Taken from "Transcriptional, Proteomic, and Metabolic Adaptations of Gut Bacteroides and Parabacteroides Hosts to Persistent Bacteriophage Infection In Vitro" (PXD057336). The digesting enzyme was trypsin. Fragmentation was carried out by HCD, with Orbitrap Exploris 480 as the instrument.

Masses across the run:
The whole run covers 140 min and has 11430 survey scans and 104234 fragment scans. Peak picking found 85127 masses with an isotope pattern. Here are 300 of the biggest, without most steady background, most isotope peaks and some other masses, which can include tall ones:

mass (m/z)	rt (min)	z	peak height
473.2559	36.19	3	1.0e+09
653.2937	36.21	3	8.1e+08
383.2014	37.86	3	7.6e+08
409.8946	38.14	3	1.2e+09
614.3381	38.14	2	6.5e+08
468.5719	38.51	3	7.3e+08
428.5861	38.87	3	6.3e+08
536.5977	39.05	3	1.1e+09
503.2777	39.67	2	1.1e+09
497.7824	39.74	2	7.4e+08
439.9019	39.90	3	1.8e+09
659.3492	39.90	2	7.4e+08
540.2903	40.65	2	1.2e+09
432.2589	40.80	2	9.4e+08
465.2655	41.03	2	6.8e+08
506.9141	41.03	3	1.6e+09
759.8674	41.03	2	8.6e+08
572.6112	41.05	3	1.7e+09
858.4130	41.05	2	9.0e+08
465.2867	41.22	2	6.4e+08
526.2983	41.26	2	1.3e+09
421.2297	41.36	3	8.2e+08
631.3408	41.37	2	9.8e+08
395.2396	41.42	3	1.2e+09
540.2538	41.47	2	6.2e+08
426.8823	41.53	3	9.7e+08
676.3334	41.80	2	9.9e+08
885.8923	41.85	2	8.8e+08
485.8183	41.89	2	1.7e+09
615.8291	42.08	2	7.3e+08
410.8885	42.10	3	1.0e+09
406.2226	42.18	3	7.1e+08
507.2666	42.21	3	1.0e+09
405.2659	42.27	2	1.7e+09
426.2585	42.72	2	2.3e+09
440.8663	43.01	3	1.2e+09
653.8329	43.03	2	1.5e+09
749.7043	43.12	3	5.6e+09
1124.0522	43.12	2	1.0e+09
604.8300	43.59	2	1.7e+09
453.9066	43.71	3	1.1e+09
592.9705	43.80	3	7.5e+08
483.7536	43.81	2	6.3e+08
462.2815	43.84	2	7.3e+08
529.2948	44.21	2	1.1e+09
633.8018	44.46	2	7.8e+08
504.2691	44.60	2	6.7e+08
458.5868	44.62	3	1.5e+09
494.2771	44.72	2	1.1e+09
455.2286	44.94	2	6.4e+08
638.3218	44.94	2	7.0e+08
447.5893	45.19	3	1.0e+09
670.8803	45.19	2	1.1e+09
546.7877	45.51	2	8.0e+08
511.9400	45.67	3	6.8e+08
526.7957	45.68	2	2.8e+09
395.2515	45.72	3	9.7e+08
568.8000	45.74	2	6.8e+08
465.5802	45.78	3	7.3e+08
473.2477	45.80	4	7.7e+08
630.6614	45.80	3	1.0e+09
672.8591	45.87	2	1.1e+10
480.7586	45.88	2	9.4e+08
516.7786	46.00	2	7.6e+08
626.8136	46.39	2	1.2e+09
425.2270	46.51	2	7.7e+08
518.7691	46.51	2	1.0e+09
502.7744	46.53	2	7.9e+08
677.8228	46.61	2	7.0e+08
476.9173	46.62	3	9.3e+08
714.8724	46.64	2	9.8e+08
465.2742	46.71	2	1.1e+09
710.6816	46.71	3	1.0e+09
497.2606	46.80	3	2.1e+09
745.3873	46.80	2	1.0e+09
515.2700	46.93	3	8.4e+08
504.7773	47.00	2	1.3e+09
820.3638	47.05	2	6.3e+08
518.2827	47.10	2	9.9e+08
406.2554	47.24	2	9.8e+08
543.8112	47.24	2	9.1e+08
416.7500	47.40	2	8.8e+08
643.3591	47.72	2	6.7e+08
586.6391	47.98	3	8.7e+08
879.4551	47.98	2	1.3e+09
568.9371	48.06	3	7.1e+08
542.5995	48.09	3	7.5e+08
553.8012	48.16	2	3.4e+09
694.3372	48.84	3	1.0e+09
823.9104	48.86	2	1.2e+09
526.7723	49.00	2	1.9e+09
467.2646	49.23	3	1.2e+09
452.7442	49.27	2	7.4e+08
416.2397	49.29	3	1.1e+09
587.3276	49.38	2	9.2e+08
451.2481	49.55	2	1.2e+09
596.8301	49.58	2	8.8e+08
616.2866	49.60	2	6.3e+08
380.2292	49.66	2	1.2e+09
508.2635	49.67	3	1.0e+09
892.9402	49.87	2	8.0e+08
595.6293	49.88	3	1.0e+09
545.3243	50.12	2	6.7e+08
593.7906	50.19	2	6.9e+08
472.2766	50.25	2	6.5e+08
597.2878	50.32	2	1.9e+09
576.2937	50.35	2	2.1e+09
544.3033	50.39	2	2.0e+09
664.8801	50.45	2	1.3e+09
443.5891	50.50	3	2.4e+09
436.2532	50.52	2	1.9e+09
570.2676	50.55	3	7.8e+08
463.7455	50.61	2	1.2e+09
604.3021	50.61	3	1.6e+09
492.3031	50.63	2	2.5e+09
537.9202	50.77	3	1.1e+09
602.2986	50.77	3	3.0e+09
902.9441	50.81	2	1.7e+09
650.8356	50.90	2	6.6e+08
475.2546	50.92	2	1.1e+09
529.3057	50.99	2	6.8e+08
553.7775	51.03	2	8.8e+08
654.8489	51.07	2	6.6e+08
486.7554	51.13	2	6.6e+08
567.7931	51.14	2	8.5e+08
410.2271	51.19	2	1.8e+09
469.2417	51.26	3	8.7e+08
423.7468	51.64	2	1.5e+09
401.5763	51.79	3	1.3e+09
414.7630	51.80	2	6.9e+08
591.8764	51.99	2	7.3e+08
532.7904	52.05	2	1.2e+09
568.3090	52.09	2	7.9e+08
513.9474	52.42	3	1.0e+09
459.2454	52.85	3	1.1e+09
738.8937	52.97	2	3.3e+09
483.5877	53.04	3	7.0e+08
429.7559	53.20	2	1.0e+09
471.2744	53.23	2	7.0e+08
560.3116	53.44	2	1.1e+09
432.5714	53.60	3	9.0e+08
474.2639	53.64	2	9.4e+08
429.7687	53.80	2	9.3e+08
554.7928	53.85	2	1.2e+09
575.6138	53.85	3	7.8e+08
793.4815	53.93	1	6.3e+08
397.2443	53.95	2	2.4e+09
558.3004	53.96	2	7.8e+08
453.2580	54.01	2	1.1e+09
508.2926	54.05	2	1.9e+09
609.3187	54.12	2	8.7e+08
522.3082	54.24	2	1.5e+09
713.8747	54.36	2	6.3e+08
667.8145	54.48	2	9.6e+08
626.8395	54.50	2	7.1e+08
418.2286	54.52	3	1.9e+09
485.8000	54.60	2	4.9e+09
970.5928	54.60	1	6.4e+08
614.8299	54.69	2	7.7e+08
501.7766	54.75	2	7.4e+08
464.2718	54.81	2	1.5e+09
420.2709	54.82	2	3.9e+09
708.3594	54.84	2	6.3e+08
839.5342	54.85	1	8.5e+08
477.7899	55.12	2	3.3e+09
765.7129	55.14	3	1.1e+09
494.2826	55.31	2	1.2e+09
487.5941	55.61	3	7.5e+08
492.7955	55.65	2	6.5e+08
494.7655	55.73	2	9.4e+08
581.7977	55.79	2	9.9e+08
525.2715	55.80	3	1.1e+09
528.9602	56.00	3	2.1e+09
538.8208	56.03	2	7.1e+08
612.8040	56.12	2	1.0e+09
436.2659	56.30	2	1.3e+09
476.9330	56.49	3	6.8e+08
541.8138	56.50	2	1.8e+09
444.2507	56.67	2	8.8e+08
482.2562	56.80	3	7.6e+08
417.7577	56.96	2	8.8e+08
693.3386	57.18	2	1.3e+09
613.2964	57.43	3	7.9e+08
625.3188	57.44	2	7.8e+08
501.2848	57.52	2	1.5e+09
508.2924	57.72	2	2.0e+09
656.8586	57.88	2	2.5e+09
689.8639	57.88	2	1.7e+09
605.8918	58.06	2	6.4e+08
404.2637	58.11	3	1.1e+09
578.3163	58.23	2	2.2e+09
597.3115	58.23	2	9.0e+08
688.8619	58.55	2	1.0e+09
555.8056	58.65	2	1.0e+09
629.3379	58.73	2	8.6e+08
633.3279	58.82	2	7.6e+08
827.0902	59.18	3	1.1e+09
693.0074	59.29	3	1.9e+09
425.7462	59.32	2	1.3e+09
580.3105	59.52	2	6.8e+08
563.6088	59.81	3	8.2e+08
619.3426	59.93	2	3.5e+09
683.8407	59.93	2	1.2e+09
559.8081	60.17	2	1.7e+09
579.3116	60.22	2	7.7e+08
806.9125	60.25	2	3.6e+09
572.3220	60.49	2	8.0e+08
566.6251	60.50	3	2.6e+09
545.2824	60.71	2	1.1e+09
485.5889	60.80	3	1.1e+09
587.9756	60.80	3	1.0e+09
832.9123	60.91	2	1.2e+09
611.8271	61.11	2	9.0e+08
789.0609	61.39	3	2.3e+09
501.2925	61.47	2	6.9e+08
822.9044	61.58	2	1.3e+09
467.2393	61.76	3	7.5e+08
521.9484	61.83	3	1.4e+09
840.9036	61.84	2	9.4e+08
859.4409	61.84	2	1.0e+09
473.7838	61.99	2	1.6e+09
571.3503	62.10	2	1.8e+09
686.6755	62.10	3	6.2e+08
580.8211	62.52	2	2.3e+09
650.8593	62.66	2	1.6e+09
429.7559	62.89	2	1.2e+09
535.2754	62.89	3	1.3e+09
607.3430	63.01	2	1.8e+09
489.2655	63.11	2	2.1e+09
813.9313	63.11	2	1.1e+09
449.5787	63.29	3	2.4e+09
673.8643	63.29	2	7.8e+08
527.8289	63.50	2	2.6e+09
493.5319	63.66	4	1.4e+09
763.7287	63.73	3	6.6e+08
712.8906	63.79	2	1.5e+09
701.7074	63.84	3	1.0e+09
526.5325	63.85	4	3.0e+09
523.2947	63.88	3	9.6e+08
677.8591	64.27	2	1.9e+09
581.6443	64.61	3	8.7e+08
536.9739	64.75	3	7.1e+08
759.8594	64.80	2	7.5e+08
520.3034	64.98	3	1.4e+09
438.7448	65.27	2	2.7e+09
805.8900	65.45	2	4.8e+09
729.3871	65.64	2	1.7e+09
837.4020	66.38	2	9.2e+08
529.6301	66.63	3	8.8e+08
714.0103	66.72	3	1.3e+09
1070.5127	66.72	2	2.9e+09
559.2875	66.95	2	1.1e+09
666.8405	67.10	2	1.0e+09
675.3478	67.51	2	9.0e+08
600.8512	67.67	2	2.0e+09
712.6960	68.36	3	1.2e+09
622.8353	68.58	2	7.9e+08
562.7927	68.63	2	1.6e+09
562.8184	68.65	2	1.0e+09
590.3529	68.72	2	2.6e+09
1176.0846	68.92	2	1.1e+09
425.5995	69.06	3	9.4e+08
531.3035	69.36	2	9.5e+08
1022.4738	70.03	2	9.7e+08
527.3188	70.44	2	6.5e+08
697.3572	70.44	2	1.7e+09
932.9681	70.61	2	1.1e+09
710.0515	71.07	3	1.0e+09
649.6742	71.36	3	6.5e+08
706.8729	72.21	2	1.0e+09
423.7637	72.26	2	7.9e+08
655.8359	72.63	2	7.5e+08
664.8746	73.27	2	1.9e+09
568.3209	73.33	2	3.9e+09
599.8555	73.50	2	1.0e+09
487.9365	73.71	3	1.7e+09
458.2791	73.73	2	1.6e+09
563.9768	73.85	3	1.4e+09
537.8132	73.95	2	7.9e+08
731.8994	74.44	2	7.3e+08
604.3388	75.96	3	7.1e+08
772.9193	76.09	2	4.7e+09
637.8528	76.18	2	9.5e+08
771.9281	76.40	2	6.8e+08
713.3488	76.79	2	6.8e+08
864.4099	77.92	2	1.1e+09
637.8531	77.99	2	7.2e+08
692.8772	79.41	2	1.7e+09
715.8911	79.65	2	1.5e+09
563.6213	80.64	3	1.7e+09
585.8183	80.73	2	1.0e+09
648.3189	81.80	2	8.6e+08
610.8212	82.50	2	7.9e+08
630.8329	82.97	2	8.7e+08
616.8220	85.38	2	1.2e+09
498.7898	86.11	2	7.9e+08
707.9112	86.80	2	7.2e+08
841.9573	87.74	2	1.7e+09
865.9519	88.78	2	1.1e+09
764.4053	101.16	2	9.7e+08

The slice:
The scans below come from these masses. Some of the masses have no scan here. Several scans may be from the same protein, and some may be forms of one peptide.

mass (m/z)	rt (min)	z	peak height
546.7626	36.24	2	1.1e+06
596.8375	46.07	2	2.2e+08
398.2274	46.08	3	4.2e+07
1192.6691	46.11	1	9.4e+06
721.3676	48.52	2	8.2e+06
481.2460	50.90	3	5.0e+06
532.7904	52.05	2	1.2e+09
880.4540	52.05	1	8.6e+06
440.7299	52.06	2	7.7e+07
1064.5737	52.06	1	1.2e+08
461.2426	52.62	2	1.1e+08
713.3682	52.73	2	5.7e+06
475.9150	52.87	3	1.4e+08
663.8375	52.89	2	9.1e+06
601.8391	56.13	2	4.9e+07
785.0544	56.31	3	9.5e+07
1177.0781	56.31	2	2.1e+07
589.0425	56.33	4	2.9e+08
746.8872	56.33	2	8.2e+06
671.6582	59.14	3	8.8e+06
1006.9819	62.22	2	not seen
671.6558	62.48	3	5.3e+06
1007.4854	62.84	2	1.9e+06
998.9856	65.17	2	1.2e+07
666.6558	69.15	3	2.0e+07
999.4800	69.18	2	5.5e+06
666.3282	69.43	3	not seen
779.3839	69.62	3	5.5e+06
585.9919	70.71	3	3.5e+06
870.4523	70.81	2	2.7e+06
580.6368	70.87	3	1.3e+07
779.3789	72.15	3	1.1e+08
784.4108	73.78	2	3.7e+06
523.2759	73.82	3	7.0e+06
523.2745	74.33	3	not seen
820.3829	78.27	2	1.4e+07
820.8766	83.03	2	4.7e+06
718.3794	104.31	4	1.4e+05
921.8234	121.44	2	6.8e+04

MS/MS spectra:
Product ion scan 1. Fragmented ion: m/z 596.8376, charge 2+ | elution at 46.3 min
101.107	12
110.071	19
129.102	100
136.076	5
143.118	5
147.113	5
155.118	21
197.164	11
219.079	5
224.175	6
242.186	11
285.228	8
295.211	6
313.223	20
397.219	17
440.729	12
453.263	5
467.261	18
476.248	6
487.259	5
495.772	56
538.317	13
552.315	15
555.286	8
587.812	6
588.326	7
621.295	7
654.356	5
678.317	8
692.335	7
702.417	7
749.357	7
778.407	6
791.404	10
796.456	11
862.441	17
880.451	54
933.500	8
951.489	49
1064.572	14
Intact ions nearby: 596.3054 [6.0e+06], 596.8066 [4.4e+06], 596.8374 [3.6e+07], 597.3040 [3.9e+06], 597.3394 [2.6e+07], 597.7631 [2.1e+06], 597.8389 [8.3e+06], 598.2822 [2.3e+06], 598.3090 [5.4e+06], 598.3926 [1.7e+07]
Explained peaks: y4 (397.219); y6 (555.286); y7 (654.356); y9 (880.451); y9++ (440.729); y10 (951.489); y10++ (476.248); y11 (1064.572); b2 (242.186); b3 (313.223); b8 (796.456); b9++ (467.261); b10++ (495.772); b11++ (552.315); y9-H2O (862.441); b2-H2O (224.175); b3-H2O (295.211); b10-NH3++ (487.259); a1 (101.107); a3 (285.228); parent-NH3++ (588.326); int PEVSAH (621.295); imm H (110.071)
Ranking:
#1 KIAPEVSAHGIA	0.99

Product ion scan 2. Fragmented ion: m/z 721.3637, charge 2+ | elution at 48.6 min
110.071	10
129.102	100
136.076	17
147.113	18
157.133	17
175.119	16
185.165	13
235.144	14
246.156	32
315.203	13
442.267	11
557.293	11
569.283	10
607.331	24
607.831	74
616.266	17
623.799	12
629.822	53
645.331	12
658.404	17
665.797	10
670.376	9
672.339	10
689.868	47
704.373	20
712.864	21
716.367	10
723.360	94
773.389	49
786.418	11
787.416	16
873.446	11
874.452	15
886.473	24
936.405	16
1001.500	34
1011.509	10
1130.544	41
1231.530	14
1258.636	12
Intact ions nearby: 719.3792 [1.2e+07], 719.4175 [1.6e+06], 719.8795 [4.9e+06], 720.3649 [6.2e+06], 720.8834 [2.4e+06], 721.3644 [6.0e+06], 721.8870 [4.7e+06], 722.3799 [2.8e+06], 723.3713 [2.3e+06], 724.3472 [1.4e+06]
Explained peaks: y1 (147.113); y3 (315.203); y7 (786.418); y8 (873.446); b6 (569.283); y6-NH3 (672.339); a2 (129.102); imm H (110.071)
Ranking:
#1 VGGAFHSPLM(ox)NPAK	0.90

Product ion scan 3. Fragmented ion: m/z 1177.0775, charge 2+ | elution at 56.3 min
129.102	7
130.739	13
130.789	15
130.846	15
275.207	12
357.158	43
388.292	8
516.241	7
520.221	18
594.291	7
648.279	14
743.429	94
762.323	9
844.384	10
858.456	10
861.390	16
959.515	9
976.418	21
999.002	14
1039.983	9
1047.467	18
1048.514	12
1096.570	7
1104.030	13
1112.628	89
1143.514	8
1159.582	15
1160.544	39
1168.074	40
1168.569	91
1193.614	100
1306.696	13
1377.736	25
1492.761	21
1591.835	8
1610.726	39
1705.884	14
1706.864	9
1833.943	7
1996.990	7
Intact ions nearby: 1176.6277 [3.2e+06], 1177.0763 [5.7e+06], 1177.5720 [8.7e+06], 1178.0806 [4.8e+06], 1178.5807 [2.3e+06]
Explained peaks: y2 (275.207); y3 (388.292); y6 (743.429); y7 (858.456); y9 (1096.570); y10 (1193.614); y11 (1306.696); y12 (1377.736); y13 (1492.761); y14 (1591.835); y15 (1705.884); y16 (1833.943); y17 (1996.990); y17++ (999.002); b3 (357.158); b4 (520.221); b5 (648.279); b6 (762.323); b7 (861.390); b8 (976.418); b10 (1160.544); b14 (1610.726); b18++ (1039.983); b19++ (1104.030); y1-H2O (129.102); b10-NH3 (1143.514); parent-H2O++ (1168.074); parent-NH3++ (1168.569)
Ranking:
#1 C(cam)PVYQNVDALPHTDPEEIKK	0.99

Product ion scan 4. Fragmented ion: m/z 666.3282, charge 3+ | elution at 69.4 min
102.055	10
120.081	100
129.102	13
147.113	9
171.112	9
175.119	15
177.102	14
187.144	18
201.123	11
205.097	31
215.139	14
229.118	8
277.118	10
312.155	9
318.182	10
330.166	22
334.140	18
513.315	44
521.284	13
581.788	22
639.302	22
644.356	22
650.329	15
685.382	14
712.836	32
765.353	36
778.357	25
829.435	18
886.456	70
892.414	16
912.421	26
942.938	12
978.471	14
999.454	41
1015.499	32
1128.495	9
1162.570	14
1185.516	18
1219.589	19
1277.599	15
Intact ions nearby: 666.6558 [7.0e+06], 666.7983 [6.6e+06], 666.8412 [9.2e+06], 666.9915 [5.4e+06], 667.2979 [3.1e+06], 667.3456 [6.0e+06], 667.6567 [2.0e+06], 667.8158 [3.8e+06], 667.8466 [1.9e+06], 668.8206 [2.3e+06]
Explained peaks: y1 (147.113); y10 (1162.570); y10++ (581.788); b2 (215.139); b3 (330.166); y1-H2O (129.102); b3-H2O (312.155); a2 (187.144); imm E (102.055); imm F (120.081)
Ranking:
#1 ITDIMFNGTDEDLRQTK	0.90
Probably mixed in: FGESFDEAQFR, charge 2, m/z 666.80; its peaks: y1 (175.119); b2 (205.097); b3 (334.140); y4 (521.284); y5 (650.329); y6 (765.353); y7 (912.421); y8 (999.454); y9 (1128.495); y10 (1185.516)

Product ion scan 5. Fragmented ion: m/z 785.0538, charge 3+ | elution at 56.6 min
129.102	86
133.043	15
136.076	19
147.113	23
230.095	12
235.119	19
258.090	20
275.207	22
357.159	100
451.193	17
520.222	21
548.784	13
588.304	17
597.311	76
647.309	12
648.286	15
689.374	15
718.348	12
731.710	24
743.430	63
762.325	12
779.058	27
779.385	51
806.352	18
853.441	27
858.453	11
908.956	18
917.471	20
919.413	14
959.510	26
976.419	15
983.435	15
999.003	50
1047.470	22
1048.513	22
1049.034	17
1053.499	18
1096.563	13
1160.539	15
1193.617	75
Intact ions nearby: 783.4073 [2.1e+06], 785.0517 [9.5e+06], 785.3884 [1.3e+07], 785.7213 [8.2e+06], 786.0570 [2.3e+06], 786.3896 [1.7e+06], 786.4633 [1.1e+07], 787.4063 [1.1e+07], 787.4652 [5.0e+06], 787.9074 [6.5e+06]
The same neutral mass as scan 3, at another charge and at about the same time. Recurring here: scan 3's b8, b10, y2, y6, y7, y9, y10 and y17++.
Explained peaks: y1 (147.113); y2 (275.207); y6 (743.430); y7 (858.453); y8 (959.510); y9 (1096.563); y9++ (548.784); y10 (1193.617); y10++ (597.311); y12++ (689.374); y15++ (853.441); y16++ (917.471); y17++ (999.003); y19+++ (731.710); b2 (258.090); b3 (357.159); b4 (520.222); b5 (648.286); b6 (762.325); b8 (976.419); b10 (1160.539); b17++ (983.435); y1-H2O (129.102); y10-H2O++ (588.304); y16-NH3++ (908.956); a1 (133.043); a2 (230.095); parent-H2O+++ (779.058); parent-NH3+++ (779.385); int PH (235.119); int PHTD (451.193); imm Y (136.076)
Ranking:
#1 C(cam)PVYQNVDALPHTDPEEIKK	0.98

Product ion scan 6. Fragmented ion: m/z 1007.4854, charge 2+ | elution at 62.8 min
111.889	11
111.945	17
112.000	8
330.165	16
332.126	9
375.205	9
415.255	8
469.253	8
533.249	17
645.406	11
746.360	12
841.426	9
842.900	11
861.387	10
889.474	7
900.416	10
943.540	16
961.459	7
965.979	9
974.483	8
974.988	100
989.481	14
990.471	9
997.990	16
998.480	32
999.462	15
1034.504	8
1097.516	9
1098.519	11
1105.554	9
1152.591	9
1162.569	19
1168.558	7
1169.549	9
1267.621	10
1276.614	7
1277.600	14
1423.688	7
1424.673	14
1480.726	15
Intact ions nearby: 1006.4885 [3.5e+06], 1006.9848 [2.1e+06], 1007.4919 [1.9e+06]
Explained peaks: y5 (645.406); y7 (889.474); y9 (1105.554); y10 (1162.569); y11 (1277.600); y12 (1424.673); y14++ (842.900); y15++ (900.416); b3 (330.165); parent-H2O++ (998.480)
Ranking:
#1 ITDIM(ox)FDGTDEDLRQTK	0.90

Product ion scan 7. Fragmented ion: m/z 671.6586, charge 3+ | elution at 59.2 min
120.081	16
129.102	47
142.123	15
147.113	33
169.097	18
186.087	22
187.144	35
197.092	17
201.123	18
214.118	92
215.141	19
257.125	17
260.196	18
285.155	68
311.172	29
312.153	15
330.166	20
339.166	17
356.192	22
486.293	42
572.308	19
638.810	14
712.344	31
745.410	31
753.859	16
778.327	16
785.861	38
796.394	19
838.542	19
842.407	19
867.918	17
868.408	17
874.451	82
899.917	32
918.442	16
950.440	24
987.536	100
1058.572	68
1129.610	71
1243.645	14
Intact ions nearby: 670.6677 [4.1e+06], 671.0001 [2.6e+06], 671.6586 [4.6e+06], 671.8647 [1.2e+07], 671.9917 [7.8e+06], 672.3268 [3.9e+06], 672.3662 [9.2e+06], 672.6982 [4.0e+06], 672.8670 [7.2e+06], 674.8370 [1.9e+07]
Against scan 4, this peptide measures about 15.99 Da heavier. The peaks in common include that scan's b2, b3 and y1.
Explained peaks: y1 (147.113); y11++ (638.810); y12++ (712.344); y13++ (785.861); y14++ (842.407); y15++ (899.917); y16++ (950.440); b2 (215.141); b3 (330.166); y1-H2O (129.102); y13-CH4SO++ (753.859); y15-CH4SO++ (867.918); y16-CH4SO++ (918.442); b3-H2O (312.153); a2 (187.144); imm F (120.081)
Ranking:
#1 ITDIM(ox)FNGTDEDLRQTK	0.90
Probably mixed in: VNAALENEEIIK, charge 2, m/z 671.86; its peaks: b2 (214.118); y2 (260.196); b3 (285.155); b4 (356.192); y6 (745.410); y7 (874.451); y8 (987.536); y9 (1058.572); y10 (1129.610); y11 (1243.645)

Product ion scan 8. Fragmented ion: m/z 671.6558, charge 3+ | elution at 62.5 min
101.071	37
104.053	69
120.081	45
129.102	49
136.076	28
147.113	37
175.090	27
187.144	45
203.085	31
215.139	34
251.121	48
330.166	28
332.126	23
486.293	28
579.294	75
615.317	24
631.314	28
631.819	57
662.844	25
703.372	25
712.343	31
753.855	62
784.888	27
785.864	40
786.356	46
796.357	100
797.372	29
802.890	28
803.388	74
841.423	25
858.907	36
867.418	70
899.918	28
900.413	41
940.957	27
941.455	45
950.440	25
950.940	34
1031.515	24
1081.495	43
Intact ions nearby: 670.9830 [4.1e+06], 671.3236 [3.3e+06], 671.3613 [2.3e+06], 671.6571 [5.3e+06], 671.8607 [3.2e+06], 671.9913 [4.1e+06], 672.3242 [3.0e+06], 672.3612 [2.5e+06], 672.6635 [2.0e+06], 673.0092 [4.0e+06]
Same precursor as scan 7, but 3 min later. Shared peaks include that scan's b2, b3, y1, y12++, y13++, y15++ and y16++.
Explained peaks: y1 (147.113); y12++ (712.343); y13++ (785.864); y15++ (899.918); y16++ (950.440); b2 (215.139); b3 (330.166); y1-H2O (129.102); a2 (187.144); imm Q (101.071); imm M (104.053); imm F (120.081); y15++ 13C (900.413); y16++ 13C (950.940)
Ranking:
#1 ITDIM(ox)FNGTDEDLRQTK	0.90

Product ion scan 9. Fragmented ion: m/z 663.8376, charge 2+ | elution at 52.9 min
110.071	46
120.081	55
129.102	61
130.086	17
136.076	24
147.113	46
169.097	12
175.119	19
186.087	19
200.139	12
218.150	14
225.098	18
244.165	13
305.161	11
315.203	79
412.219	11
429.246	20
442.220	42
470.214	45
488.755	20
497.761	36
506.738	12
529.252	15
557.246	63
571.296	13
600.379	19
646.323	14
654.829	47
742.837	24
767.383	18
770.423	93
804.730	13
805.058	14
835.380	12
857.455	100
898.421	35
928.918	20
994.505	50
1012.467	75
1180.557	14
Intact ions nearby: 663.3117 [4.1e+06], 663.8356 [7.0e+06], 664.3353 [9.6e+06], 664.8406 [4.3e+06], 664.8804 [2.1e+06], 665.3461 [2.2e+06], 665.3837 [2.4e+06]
Explained peaks: y1 (147.113); y2 (218.150); y3 (315.203); y4 (429.246); y7 (770.423); y8 (857.455); y9 (994.505); y9++ (497.761); y10++ (571.296); b3 (186.087); b5 (470.214); b6 (557.246); b8 (767.383); b9 (898.421); b10 (1012.467); b10++ (506.738); b12 (1180.557); y1-H2O (129.102); y1-NH3 (130.086); y2-H2O (200.139); y4-NH3 (412.219); y9-H2O++ (488.755); a5 (442.220); a6 (529.252); parent-H2O++ (654.829); int PA (169.097); int HS (225.098); imm H (110.071); imm F (120.081)
Ranking:
#1 GGAFHSPLMNPAK	0.99

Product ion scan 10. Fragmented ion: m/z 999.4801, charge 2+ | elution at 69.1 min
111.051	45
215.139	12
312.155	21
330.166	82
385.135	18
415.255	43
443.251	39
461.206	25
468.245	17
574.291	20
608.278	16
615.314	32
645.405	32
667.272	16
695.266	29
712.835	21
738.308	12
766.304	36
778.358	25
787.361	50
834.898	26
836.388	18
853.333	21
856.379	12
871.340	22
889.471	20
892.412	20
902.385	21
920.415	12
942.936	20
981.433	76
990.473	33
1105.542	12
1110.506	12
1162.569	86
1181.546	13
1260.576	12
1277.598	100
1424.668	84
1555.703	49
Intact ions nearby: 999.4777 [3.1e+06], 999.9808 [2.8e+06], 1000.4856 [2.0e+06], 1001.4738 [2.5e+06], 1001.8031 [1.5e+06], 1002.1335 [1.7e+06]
Against scan 6, the neutral mass is about 16.01 Da lighter. Shared peaks include that scan's b3, y5, y7, y9, y10, y11 and y12. Shifted by that mass, divided by the ion's charge: scan 6's y14++ to 834.898, y15++ to 892.412.
Explained peaks: y5 (645.405); y7 (889.471); y9 (1105.542); y10 (1162.569); y11 (1277.598); y12 (1424.668); y12++ (712.835); y13 (1555.703); y13++ (778.358); y14++ (834.898); y15++ (892.412); y16++ (942.936); b2 (215.139); b3 (330.166); b4 (443.251); b5 (574.291); b7 (836.388); y11-NH3 (1260.576); b3-H2O (312.155); a4 (415.255); parent-H2O++ (990.473); int TDIM (461.206)
Ranking:
#1 ITDIMFDGTDEDLRQTK	0.99

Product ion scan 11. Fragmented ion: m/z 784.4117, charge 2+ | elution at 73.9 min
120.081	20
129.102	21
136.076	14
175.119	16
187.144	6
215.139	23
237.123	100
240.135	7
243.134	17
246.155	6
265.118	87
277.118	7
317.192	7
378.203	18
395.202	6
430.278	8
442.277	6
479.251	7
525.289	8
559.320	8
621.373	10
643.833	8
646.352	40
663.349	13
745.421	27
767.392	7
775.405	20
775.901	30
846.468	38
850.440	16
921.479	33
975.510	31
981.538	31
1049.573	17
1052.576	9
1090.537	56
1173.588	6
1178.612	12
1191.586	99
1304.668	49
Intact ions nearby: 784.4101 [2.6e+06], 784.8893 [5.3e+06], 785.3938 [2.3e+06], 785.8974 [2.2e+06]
Explained peaks: y1 (175.119); y3 (395.202); y5 (621.373); y7 (850.440); y8 (921.479); y9 (1049.573); y9++ (525.289); y10 (1178.612); y11++ (663.349); b2 (243.134); a2 (215.139); parent-H2O++ (775.405); parent-NH3++ (775.901); imm F (120.081); imm Y (136.076)
Ranking:
#1 ELFEKANDILGYR	0.99
Probably mixed in: TYLTDETVSELAAR, charge 2, m/z 784.89; its peaks: y2 (246.155); b2 (265.118); y3 (317.192); b3 (378.203); y4 (430.278); b4 (479.251); y5 (559.320); y6 (646.352); y7 (745.421); y8 (846.468); y9 (975.510); y10 (1090.537); y11 (1191.586); y12 (1304.668)

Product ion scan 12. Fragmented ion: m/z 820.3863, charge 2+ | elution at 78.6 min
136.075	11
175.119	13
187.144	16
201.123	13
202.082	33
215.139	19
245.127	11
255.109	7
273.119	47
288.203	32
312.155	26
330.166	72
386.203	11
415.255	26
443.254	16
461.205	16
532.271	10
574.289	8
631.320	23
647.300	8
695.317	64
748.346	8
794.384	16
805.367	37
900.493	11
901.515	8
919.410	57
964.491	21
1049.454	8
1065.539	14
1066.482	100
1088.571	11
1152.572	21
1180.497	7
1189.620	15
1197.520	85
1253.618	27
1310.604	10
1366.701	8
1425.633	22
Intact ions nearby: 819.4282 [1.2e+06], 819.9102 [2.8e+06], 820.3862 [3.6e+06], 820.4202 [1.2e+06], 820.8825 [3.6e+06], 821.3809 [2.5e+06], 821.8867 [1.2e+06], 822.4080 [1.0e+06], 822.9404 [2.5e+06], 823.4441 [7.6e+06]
Relative to scan 4, the neutral mass is about 357.20 Da lighter. Shared peaks include that scan's b2 and b3. Shifted by that mass: that scan's y10 to 805.367 (y7 here).
Explained peaks: y1 (175.119); y2 (288.203); y4 (532.271); y5 (647.300); y6 (748.346); y7 (805.367); y8 (919.410); y9 (1066.482); y10 (1197.520); y11 (1310.604); y12 (1425.633); b2 (215.139); b3 (330.166); b4 (443.254); b5 (574.289); y3-NH3 (386.203); y9-NH3 (1049.454); y10-NH3 (1180.497); b3-H2O (312.155); a2 (187.144); a4 (415.255); int TDIM (461.205)
Ranking:
#1 ITDIMFNGTDEDLR	0.99
Probably mixed in: NSALTSTGLVPFM(ox)ER, charge 2, m/z 819.91; its peaks: b2 (202.082); b3 (273.119); y5 (695.317); y6 (794.384); y8 (964.491); y9 (1065.539); y10 (1152.572); y11 (1253.618); y12 (1366.701)

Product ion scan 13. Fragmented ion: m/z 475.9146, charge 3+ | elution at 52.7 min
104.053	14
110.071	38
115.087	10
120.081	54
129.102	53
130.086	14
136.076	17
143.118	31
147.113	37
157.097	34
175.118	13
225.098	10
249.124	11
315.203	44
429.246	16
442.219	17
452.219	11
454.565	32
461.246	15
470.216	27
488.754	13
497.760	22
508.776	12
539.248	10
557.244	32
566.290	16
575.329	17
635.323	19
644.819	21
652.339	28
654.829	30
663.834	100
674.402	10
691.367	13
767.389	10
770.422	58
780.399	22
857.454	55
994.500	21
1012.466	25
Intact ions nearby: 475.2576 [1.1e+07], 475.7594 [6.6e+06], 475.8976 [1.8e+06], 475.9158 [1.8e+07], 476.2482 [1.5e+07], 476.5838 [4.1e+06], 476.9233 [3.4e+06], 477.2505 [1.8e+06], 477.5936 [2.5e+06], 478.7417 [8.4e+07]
Compared with scan 2, the neutral mass is about 15.99 Da lighter. Recurring here: scan 2's y1 and y3. Shifted by that mass: that scan's y7 to 770.422, y8 to 857.454.
Explained peaks: y1 (147.113); y3 (315.203); y4 (429.246); y7 (770.422); y8 (857.454); y9++ (497.760); y12++ (635.323); y13++ (663.834); b2 (157.097); y1-NH3 (130.086); y9-H2O++ (488.754); y13-H2O++ (654.829); a2 (129.102); int HS (225.098); imm M (104.053); imm H (110.071); imm F (120.081)
Ranking:
#1 VGGAFHSPLMNPAK	0.99

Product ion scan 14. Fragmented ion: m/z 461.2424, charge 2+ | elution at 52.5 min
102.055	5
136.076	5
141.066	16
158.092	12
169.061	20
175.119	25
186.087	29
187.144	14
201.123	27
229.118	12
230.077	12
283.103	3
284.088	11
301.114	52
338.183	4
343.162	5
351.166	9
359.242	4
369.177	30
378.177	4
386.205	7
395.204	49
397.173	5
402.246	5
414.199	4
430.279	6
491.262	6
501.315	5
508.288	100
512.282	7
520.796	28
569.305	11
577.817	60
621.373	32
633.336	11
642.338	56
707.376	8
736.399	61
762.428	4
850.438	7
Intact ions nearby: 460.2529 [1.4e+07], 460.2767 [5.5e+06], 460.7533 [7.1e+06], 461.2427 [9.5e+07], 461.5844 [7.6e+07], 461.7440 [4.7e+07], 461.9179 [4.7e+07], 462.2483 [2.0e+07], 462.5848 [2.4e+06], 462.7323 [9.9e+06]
Compared with scan 11, this peptide measures about 646.34 Da lighter. The peaks in common include that scan's y1, y3, y5 and y7.
Explained peaks: y1 (175.119); y2 (338.183); y3 (395.204); y4 (508.288); y5 (621.373); y6 (736.399); y7 (850.438); b2 (186.087); b3 (301.114); b4 (414.199); y3-NH3 (378.177); y4-NH3 (491.262); b2-NH3 (169.061); b3-H2O (283.103); b3-NH3 (284.088); b4-NH3 (397.173); a2 (158.092); a4 (386.205); int DI-CO (201.123); int DI (229.118); int ND (230.077); int NDI (343.162); imm Y (136.076)
Ranking:
#1 ANDILGYR	0.99

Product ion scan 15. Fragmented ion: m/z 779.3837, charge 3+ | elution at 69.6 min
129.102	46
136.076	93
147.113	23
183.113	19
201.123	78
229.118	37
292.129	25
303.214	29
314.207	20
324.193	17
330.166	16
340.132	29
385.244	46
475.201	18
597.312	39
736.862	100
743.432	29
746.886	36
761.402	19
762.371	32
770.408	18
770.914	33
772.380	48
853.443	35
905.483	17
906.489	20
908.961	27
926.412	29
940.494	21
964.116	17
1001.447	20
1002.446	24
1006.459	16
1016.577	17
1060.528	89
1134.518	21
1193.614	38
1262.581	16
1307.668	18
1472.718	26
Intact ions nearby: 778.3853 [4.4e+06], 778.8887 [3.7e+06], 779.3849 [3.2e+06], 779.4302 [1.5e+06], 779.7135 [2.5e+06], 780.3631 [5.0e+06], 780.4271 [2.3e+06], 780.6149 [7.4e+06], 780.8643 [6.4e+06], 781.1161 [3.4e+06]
Explained peaks: y1 (147.113); y6 (743.432); y10 (1193.614); y10++ (597.312); y13++ (746.886); y15++ (853.443); b3 (340.132); y1-H2O (129.102); y16-NH3++ (908.961); imm Y (136.076)
Ranking:
#1 C(pyrocam)PVYQNVDALPHTDPEEIKK	0.40
#2 something unlisted	0.60

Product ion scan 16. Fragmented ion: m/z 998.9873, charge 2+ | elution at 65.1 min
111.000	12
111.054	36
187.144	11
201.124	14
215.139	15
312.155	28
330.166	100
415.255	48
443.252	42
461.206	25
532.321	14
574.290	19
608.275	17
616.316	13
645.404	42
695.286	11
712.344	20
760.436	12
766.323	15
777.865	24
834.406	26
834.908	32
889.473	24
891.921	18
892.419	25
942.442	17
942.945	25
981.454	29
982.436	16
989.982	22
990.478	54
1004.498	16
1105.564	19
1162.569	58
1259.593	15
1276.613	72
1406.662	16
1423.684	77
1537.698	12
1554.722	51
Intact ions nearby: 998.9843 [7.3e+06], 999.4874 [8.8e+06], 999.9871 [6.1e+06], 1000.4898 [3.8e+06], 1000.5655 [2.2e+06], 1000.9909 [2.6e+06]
Same neutral mass as scan 4, in a different charge state, but 4 min earlier. Recurring here: scan 4's b2, b3 and y10.
Explained peaks: y4 (532.321); y5 (645.404); y6 (760.436); y7 (889.473); y8 (1004.498); y10 (1162.569); y11 (1276.613); y12 (1423.684); y12++ (712.344); y13 (1554.722); y13++ (777.865); y14++ (834.406); y15++ (891.921); y16++ (942.442); b2 (215.139); b3 (330.166); b4 (443.252); b5 (574.290); b8 (892.419); y11-NH3 (1259.593); y12-NH3 (1406.662); y13-NH3 (1537.698); b3-H2O (312.155); a2 (187.144); a4 (415.255); parent-H2O++ (989.982); parent-NH3++ (990.478); int TDIM (461.206); y14++ 13C (834.908); y16++ 13C (942.945)
Ranking:
#1 ITDIMFNGTDEDLRQTK	0.99

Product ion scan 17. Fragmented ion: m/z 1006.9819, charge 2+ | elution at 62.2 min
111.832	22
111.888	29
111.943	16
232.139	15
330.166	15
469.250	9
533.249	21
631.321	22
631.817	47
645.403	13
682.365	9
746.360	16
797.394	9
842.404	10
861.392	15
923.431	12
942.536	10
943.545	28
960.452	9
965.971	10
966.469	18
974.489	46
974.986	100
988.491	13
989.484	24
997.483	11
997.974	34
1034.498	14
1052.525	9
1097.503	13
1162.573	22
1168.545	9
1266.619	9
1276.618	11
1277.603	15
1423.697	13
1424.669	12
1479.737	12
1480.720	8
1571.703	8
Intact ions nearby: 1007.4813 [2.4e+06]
Relative to scan 16, this peptide measures about 15.99 Da heavier. Shared peaks include scan 16's b3, y5, y10, y11 and y12. Shifted by that mass, divided by the ion's charge: scan 16's y14++ to 842.404.
Explained peaks: y5 (645.403); y10 (1162.573); y11 (1276.618); y12 (1423.697); y14++ (842.404); b3 (330.166); parent-CH4SO++ (974.986); parent-H2O++ (997.974)
Ranking:
#1 ITDIM(ox)FNGTDEDLRQTK	0.90

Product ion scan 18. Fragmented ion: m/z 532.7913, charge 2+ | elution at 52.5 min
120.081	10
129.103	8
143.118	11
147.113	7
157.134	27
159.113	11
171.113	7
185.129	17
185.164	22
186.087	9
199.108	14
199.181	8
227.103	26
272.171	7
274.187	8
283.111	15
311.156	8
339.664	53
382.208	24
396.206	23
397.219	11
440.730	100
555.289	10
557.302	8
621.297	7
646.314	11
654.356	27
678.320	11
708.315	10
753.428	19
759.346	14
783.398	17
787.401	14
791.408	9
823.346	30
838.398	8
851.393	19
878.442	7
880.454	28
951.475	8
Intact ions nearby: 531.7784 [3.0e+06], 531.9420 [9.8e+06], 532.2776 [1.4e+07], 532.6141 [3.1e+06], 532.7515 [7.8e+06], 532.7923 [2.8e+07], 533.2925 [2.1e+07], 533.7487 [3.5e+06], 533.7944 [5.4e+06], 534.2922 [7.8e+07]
Compared with scan 1, the neutral mass is about 128.09 Da lighter. The peaks in common include that scan's y4, y6, y7, y9 and y9++. Moved by the same mass: that scan's b3 to 185.129 (b2 here).
Explained peaks: y4 (397.219); y6 (555.289); y7 (654.356); y8 (783.398); y9 (880.454); y9++ (440.730); b2 (185.129); b8-H2O (787.401); a2 (157.134); int PEVSAH (621.297)
Ranking:
#1 IAPEVSAHGIA	0.99

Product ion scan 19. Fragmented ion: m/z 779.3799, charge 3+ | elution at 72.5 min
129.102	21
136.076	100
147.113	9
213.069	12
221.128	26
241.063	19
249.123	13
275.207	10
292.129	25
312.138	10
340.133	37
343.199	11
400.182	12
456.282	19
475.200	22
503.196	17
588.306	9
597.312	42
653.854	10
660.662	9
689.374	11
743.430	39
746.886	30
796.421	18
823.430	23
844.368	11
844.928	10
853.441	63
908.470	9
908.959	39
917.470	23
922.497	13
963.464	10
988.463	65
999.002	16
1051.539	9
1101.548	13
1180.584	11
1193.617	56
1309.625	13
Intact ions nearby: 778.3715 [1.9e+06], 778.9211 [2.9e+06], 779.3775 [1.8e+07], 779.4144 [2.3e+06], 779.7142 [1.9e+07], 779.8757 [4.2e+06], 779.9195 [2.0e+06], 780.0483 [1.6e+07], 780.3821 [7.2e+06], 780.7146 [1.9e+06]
Against scan 5, this peptide measures about 17.02 Da lighter. The peaks in common include that scan's y2, y6, y10, y10++, y12++, y15++, y16++ and y17++. Shifted by that mass: that scan's b2 to 241.063, b3 to 340.133, b4 to 503.196.
Explained peaks: y1 (147.113); y2 (275.207); y6 (743.430); y10 (1193.617); y10++ (597.312); y11++ (653.854); y12++ (689.374); y13++ (746.886); y14++ (796.421); y15++ (853.441); y16++ (917.470); y17++ (999.002); b2 (241.063); b3 (340.133); b4 (503.196); b7 (844.368); y1-H2O (129.102); y10-H2O++ (588.306); y15-NH3++ (844.928); y16-H2O++ (908.470); y16-NH3++ (908.959); a2 (213.069); a3 (312.138); a4 (475.200); int YQ (292.129); int NVDA (400.182); imm Y (136.076)
Ranking:
#1 C(pyrocam)PVYQNVDALPHTDPEEIKK	0.75
#2 something unlisted	0.25

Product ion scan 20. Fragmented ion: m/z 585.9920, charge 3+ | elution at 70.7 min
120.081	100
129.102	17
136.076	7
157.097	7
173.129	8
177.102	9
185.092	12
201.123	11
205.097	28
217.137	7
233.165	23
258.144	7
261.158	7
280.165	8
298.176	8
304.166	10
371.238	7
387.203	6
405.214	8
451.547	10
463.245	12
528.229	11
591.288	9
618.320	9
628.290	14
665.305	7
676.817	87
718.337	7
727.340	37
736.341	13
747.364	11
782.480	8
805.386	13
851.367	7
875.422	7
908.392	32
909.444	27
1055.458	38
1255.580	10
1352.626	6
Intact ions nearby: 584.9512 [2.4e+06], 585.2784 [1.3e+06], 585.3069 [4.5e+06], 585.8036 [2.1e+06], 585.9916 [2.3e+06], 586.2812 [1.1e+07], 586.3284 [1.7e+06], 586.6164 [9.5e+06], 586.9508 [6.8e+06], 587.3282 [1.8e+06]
Explained peaks: y6 (618.320); y7 (747.364); y8 (875.422); b8 (782.480)
Ranking:
#1 IAKPSLTAVQEALDSGR	0.90
Probably mixed in: FGVTPSIFGDASDC(cam)RK, charge 3, m/z 586.28; its peaks: b2 (205.097); b3 (304.166); b4 (405.214); y3 (463.245); y5 (665.305); y6 (736.341); y7 (851.367); y8 (908.392); y9 (1055.458); y11 (1255.580); y12 (1352.626)

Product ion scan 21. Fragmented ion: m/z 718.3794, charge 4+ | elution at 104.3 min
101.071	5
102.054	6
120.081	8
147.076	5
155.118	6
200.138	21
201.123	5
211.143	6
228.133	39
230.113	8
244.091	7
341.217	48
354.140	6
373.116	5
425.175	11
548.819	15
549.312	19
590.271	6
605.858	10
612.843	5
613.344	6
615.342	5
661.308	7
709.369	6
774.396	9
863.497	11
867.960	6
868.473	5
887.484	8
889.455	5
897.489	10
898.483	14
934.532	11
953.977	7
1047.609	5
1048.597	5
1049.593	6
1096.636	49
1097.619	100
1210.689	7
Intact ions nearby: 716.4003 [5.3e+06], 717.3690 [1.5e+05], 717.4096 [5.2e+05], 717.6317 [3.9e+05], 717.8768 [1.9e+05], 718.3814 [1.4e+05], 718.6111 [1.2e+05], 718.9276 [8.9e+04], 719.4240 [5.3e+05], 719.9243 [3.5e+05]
Explained peaks: no ion series assigned
Ranking: no reliable match

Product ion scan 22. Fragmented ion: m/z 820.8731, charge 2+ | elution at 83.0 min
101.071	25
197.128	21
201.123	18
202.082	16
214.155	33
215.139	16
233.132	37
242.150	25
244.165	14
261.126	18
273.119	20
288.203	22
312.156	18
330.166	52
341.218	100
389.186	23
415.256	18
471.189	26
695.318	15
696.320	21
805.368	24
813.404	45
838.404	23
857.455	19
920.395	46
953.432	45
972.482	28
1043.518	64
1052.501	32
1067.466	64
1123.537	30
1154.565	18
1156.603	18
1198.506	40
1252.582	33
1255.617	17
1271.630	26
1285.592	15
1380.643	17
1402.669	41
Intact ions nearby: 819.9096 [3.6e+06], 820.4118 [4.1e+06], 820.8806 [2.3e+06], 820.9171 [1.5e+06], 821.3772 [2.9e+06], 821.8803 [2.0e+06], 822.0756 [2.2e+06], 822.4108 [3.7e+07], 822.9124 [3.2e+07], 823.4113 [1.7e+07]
Against scan 10, this peptide measures about 357.21 Da lighter. Recurring here: scan 10's b2 and b3. Moved by the same mass: scan 10's y10 to 805.368 (y7 here), y11 to 920.395 (y8 here), y12 to 1067.466 (y9 here), y13 to 1198.506 (y10 here).
Explained peaks: y2 (288.203); y7 (805.368); y8 (920.395); y9 (1067.466); y10 (1198.506); b2 (215.139); b3 (330.166); b2-H2O (197.128); b3-H2O (312.156)
Ranking:
#1 ITDIMFDGTDEDLR	0.90

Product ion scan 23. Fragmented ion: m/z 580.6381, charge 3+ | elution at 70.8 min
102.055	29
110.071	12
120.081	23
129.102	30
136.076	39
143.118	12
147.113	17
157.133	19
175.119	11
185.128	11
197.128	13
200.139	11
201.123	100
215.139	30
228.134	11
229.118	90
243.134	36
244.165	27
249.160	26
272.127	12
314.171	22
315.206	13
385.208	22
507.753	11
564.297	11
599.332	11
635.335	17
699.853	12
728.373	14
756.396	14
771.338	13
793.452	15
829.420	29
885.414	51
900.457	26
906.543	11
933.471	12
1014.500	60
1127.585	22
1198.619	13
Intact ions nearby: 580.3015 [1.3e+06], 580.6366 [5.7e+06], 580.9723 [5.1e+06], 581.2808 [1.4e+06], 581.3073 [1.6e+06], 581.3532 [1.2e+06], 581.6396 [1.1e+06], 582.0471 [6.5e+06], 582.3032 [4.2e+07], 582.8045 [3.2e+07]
Explained peaks: y1 (147.113); y2 (244.165); y3 (315.206); y5 (599.332); y6 (728.373); y7 (829.420); y8 (900.457); y9 (1014.500); y9++ (507.753); y10 (1127.585); y10++ (564.297); y11 (1198.619); y12++ (635.335); y13++ (699.853); y14++ (756.396); b2 (229.118); y1-H2O (129.102); a2 (201.123); int AI-CO (157.133); int AI (185.128); int IN-CO (200.139); int EL-CO (215.139); int IN (228.134); int EL (243.134); int EAA (272.127); int LEA (314.171); int LEAA (385.208); imm E (102.055); imm H (110.071); imm F (120.081)
Ranking:
#1 VELEAAINATEFHAPK	0.99

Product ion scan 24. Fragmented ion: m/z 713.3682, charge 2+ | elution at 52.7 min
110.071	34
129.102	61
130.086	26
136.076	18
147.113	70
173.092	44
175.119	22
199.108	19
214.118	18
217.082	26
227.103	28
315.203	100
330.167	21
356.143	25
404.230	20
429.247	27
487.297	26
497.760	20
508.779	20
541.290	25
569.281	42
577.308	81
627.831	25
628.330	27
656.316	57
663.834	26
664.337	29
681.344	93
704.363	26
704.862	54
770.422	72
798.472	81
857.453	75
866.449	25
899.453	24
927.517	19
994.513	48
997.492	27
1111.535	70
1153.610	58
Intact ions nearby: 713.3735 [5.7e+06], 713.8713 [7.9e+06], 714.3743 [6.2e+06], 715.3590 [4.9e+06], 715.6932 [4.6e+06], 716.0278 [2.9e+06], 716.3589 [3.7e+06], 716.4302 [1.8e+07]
Same neutral mass as scan 13, in a different charge state and at about the same time. Recurring here: that scan's y1, y3, y4, y7, y8, y9++ and y13++.
Explained peaks: y1 (147.113); y3 (315.203); y4 (429.247); y7 (770.422); y8 (857.453); y9 (994.513); y9++ (497.760); y13++ (663.834); b3 (214.118); b6 (569.281); b7 (656.316); b9 (866.449); b10 (997.492); b11 (1111.535); y1-NH3 (130.086); a2 (129.102); a6 (541.290); parent-H2O++ (704.363); parent-NH3++ (704.862); imm H (110.071); y13++ 13C (664.337)
Ranking:
#1 VGGAFHSPLMNPAK	0.99

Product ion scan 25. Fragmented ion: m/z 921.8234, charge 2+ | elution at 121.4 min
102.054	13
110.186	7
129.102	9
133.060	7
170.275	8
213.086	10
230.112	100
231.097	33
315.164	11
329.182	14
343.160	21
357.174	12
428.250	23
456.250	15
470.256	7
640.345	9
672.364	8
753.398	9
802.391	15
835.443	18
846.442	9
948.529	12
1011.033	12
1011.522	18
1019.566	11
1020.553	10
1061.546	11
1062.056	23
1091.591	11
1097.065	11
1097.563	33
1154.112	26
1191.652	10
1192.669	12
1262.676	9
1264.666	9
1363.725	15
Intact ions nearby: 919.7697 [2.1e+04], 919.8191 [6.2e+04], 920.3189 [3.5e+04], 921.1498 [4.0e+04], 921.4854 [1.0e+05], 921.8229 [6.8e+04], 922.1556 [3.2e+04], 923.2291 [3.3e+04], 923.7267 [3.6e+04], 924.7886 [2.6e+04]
Explained peaks: no ion series assigned
Ranking: no confident match
Seems to contain ions of: IGEGVIATSELADAATATAAIAADKFQR, charge 3, m/z 921.15; its peaks: b4 (357.174); y7 (835.443); y8 (948.529); y9 (1019.566); y11 (1191.652); y13 (1363.725)

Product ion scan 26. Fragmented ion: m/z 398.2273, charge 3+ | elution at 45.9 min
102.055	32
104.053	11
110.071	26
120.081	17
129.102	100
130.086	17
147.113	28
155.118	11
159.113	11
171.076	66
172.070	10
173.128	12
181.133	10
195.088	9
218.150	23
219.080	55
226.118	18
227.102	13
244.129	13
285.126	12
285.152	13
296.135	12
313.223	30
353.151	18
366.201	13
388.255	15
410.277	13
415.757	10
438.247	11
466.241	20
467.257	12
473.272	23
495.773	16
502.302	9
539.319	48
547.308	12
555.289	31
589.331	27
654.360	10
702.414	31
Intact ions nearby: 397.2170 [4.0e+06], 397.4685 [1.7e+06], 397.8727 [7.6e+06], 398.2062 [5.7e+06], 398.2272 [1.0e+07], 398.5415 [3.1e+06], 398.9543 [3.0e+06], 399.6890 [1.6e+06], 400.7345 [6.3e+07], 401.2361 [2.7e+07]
The same neutral mass as scan 1, at another charge and at about the same time. Shared peaks include scan 1's b3, b9++, b10++, y6 and y7.
Explained peaks: y6 (555.289); y7 (654.360); b3 (313.223); b4 (410.277); b5 (539.319); b9++ (467.257); b10++ (495.773); int SAH (296.135); imm E (102.055); imm H (110.071)
Ranking:
#1 KIAPEVSAHGIA	0.99
Probably mixed in: DMDKLSNGLAK, charge 3, m/z 397.87; its peaks: y1 (147.113); y2 (218.150); y4 (388.255); y5 (502.302); y6 (589.331); y7 (702.414)

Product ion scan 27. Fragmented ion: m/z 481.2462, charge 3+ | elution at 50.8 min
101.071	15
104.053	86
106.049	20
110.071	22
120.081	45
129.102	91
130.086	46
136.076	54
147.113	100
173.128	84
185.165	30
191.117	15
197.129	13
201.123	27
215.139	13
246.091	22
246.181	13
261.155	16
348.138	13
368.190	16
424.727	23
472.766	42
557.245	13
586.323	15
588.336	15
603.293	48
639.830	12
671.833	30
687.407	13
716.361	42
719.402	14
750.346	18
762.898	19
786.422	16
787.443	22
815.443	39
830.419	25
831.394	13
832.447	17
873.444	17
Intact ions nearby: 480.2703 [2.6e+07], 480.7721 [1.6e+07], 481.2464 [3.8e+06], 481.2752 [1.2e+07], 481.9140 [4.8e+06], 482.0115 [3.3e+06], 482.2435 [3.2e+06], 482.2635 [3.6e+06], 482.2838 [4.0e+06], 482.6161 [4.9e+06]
Same neutral mass as scan 2, in a different charge state, but 2 min later. The peaks in common include scan 2's y1, y7 and y8.
Explained peaks: y1 (147.113); y7 (786.422); y8 (873.444); y13++ (671.833); y1-NH3 (130.086); y2-NH3 (201.123); y13-CH4SO++ (639.830); b9-H2O++ (424.727); a2 (129.102); imm M (104.053); imm H (110.071); imm F (120.081)
Ranking:
#1 VGGAFHSPLM(ox)NPAK	0.90

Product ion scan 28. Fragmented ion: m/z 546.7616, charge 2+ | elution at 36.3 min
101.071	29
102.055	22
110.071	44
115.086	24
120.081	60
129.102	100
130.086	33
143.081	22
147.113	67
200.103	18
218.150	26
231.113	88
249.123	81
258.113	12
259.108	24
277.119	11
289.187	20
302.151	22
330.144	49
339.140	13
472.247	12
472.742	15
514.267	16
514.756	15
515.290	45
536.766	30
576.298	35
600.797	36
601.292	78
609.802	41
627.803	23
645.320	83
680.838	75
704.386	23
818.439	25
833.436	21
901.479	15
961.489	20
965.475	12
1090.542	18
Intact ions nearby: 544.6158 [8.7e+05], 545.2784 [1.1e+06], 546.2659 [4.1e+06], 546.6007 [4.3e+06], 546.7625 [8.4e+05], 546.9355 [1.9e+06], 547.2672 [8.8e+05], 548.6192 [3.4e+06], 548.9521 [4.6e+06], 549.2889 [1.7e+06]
Explained peaks: no ion series assigned
Ranking: unidentified
Seems to contain ions of: EFAAQEQEKSAEAAK, charge 3, m/z 546.27; its peaks: y1 (147.113); y2 (218.150); b2 (277.119); y3 (289.187); y6 (576.298); y8 (833.436); y9 (961.489); y10 (1090.542)

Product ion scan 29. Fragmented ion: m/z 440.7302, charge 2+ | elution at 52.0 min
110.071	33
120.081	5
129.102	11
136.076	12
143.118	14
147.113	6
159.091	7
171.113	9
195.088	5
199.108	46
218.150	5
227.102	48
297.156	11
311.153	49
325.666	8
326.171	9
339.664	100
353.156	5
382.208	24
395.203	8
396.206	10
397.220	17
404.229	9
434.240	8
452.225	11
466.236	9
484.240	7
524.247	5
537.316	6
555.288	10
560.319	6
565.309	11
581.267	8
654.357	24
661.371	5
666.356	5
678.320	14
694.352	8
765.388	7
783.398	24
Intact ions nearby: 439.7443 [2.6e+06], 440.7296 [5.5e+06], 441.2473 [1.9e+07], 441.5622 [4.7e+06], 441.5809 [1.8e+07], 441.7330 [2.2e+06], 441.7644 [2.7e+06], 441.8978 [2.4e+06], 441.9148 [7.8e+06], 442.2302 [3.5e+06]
Against scan 18, the neutral mass is about 184.12 Da lighter. The two peak together, so the shorter may have broken off the longer in the ion source. The peaks in common include scan 18's y4, y6, y7 and y8.
Explained peaks: y4 (397.220); y6 (555.288); y7 (654.357); y8 (783.398); b2 (227.102); b3 (326.171); b5 (484.240); b6++ (311.153); b7 (678.320); b7++ (339.664); b8++ (396.206); y8-H2O (765.388); a2 (199.108); int GI-CO (143.118); int GI (171.113); int HG (195.088); int SAHG (353.156); int VSAH (395.203); imm H (110.071)
Ranking:
#1 PEVSAHGIA	0.99

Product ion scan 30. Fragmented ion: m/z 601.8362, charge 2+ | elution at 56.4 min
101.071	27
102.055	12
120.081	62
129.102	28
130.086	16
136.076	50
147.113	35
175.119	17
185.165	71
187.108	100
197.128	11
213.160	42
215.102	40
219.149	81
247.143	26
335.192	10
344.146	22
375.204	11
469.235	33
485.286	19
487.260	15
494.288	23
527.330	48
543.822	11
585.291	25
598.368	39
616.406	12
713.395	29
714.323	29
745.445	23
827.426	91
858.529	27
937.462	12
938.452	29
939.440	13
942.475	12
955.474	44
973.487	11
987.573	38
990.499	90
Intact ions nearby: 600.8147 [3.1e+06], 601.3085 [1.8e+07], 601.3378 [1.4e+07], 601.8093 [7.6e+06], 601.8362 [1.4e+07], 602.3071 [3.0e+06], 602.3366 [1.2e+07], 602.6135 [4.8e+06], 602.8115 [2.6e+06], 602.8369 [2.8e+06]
Explained peaks: y1 (175.119); y5 (527.330); y6 (598.368); y7 (713.395); y9 (990.499); b2 (213.160); a2 (185.165); imm Y (136.076)
Ranking:
#1 VLYNDAPVGVR	0.90
Probably mixed in: DVELEKEVLK, charge 2, m/z 601.34; its peaks: y1 (147.113); b2 (215.102); b3 (344.146); y5 (616.406); y6 (745.445); y7 (858.529); b8 (942.475); y8 (987.573)

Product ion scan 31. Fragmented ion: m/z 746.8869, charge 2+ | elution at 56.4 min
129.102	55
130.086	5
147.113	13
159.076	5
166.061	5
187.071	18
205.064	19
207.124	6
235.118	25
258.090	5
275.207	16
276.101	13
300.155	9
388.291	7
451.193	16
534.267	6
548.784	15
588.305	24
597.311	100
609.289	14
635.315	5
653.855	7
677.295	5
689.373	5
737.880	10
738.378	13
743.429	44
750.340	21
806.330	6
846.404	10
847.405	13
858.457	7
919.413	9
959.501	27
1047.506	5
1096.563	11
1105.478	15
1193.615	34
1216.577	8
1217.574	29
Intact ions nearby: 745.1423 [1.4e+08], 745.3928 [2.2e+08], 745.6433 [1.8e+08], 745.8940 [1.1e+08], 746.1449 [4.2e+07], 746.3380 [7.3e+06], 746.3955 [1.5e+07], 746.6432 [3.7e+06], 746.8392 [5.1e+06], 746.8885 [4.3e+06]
Against scan 5, this peptide measures about 860.38 Da lighter. The two peak together, so the shorter may have broken off the longer in the ion source. The peaks in common include scan 5's y6, y7, y8, y9, y9++, y10, y10++ and y12++. Shifted by that mass: that scan's b10 to 300.155 (b3 here).
Explained peaks: y1 (147.113); y2 (275.207); y3 (388.291); y6 (743.429); y7 (858.457); y8 (959.501); y9 (1096.563); y9++ (548.784); y10 (1193.615); y10++ (597.311); y11++ (653.855); y12++ (689.373); b2 (187.071); b3 (300.155); b5 (534.267); b6 (635.315); b7 (750.340); b10 (1105.478); y1-H2O (129.102); y1-NH3 (130.086); y10-H2O++ (588.305); a2 (159.076); parent-H2O++ (737.880); parent-NH3++ (738.378); int PH-CO (207.124); int PH (235.118); int PHTD (451.193)
Ranking:
#1 DALPHTDPEEIKK	0.99

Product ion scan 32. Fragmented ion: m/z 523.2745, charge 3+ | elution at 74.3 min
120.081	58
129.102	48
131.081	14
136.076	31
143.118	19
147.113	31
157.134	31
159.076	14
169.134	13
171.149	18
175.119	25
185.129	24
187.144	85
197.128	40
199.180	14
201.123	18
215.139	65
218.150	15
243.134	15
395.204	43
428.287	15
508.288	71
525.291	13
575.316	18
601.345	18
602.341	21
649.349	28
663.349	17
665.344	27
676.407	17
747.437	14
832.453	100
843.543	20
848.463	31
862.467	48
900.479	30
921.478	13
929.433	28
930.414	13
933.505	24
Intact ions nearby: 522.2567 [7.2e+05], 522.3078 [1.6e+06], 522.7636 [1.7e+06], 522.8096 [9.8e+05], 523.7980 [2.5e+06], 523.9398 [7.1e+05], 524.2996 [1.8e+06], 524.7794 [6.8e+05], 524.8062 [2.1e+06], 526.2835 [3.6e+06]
The same neutral mass as scan 11, at another charge and at about the same time. The peaks in common include scan 11's b2, y1, y3, y8, y9++ and y11++.
Explained peaks: y1 (175.119); y3 (395.204); y4 (508.288); y8 (921.478); y9++ (525.291); y11++ (663.349); b2 (243.134); b8-H2O (929.433); b8-NH3 (930.414); a2 (215.139); imm F (120.081); imm Y (136.076)
Ranking:
#1 ELFEKANDILGYR	0.99

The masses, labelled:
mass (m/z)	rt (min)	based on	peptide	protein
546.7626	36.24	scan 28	not assigned	-
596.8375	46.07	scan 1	KIAPEVSAHGIA	fabD
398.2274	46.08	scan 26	KIAPEVSAHGIA	fabD
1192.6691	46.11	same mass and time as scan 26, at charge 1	KIAPEVSAHGIA	fabD
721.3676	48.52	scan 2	VGGAFHSPLM(ox)NPAK	fabD
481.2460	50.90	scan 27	VGGAFHSPLM(ox)NPAK	fabD
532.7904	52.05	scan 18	IAPEVSAHGIA	fabD
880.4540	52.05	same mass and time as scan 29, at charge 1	PEVSAHGIA	fabD
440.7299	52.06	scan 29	PEVSAHGIA	fabD
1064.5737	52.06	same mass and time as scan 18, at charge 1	IAPEVSAHGIA	fabD
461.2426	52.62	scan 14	ANDILGYR	fabD
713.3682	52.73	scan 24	VGGAFHSPLMNPAK	fabD
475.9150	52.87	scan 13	VGGAFHSPLMNPAK	fabD
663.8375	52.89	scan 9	GGAFHSPLMNPAK	fabD
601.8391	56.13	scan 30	VLYNDAPVGVR	DUF3823 domain-containing protein (A0A3E4IID7)
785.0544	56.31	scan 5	C(cam)PVYQNVDALPHTDPEEIKK	fabD
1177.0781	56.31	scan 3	C(cam)PVYQNVDALPHTDPEEIKK	fabD
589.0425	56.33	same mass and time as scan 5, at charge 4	C(cam)PVYQNVDALPHTDPEEIKK	fabD
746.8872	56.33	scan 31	DALPHTDPEEIKK	fabD
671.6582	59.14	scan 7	ITDIM(ox)FNGTDEDLRQTK	fabD
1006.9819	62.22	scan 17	ITDIM(ox)FNGTDEDLRQTK	fabD
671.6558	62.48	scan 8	ITDIM(ox)FNGTDEDLRQTK	fabD
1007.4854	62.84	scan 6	ITDIM(ox)FDGTDEDLRQTK	fabD (or a close relative)
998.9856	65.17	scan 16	ITDIMFNGTDEDLRQTK	fabD
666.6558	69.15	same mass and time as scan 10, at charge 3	ITDIMFDGTDEDLRQTK	fabD (or a close relative)
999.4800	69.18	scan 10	ITDIMFDGTDEDLRQTK	fabD (or a close relative)
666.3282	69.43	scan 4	ITDIMFNGTDEDLRQTK	fabD
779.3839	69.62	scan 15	C(pyrocam)PVYQNVDALPHTDPEEIKK (only a guess)	fabD, if the peptide is right
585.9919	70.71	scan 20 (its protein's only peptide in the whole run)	IAKPSLTAVQEALDSGR	Winged helix DNA-binding domain-containing protein (A0AAQ0LJW9) (rests on one peptide)
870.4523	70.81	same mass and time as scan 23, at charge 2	VELEAAINATEFHAPK	fabD
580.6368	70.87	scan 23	VELEAAINATEFHAPK	fabD
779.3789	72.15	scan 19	C(pyrocam)PVYQNVDALPHTDPEEIKK (uncertain)	fabD, if the peptide is right
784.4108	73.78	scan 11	ELFEKANDILGYR	fabD
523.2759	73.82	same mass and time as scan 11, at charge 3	ELFEKANDILGYR	fabD
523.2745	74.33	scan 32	ELFEKANDILGYR	fabD
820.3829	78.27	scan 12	ITDIMFNGTDEDLR	fabD
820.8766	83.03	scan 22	ITDIMFDGTDEDLR	fabD (or a close relative)
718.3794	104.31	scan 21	not assigned	-
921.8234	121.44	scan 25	not assigned	-

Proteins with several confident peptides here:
- Scans 1, 2, 3, 4, 5, 6, 7, 8, 9, 10, 11, 12, 13, 14, 16, 17, 18, 22, 23, 24, 26, 27, 29, 31 and 32: 14 peptides of Malonyl CoA-acyl carrier protein transacylase (fabD, A0A4Q5H5Y2, Bacteroides intestinalis). These scans cover residues 29-58, 193-242 and 284-295 of its 295 residues. 2 of the peptides could also come from a close relative. Scans 15 and 19 may belong here too.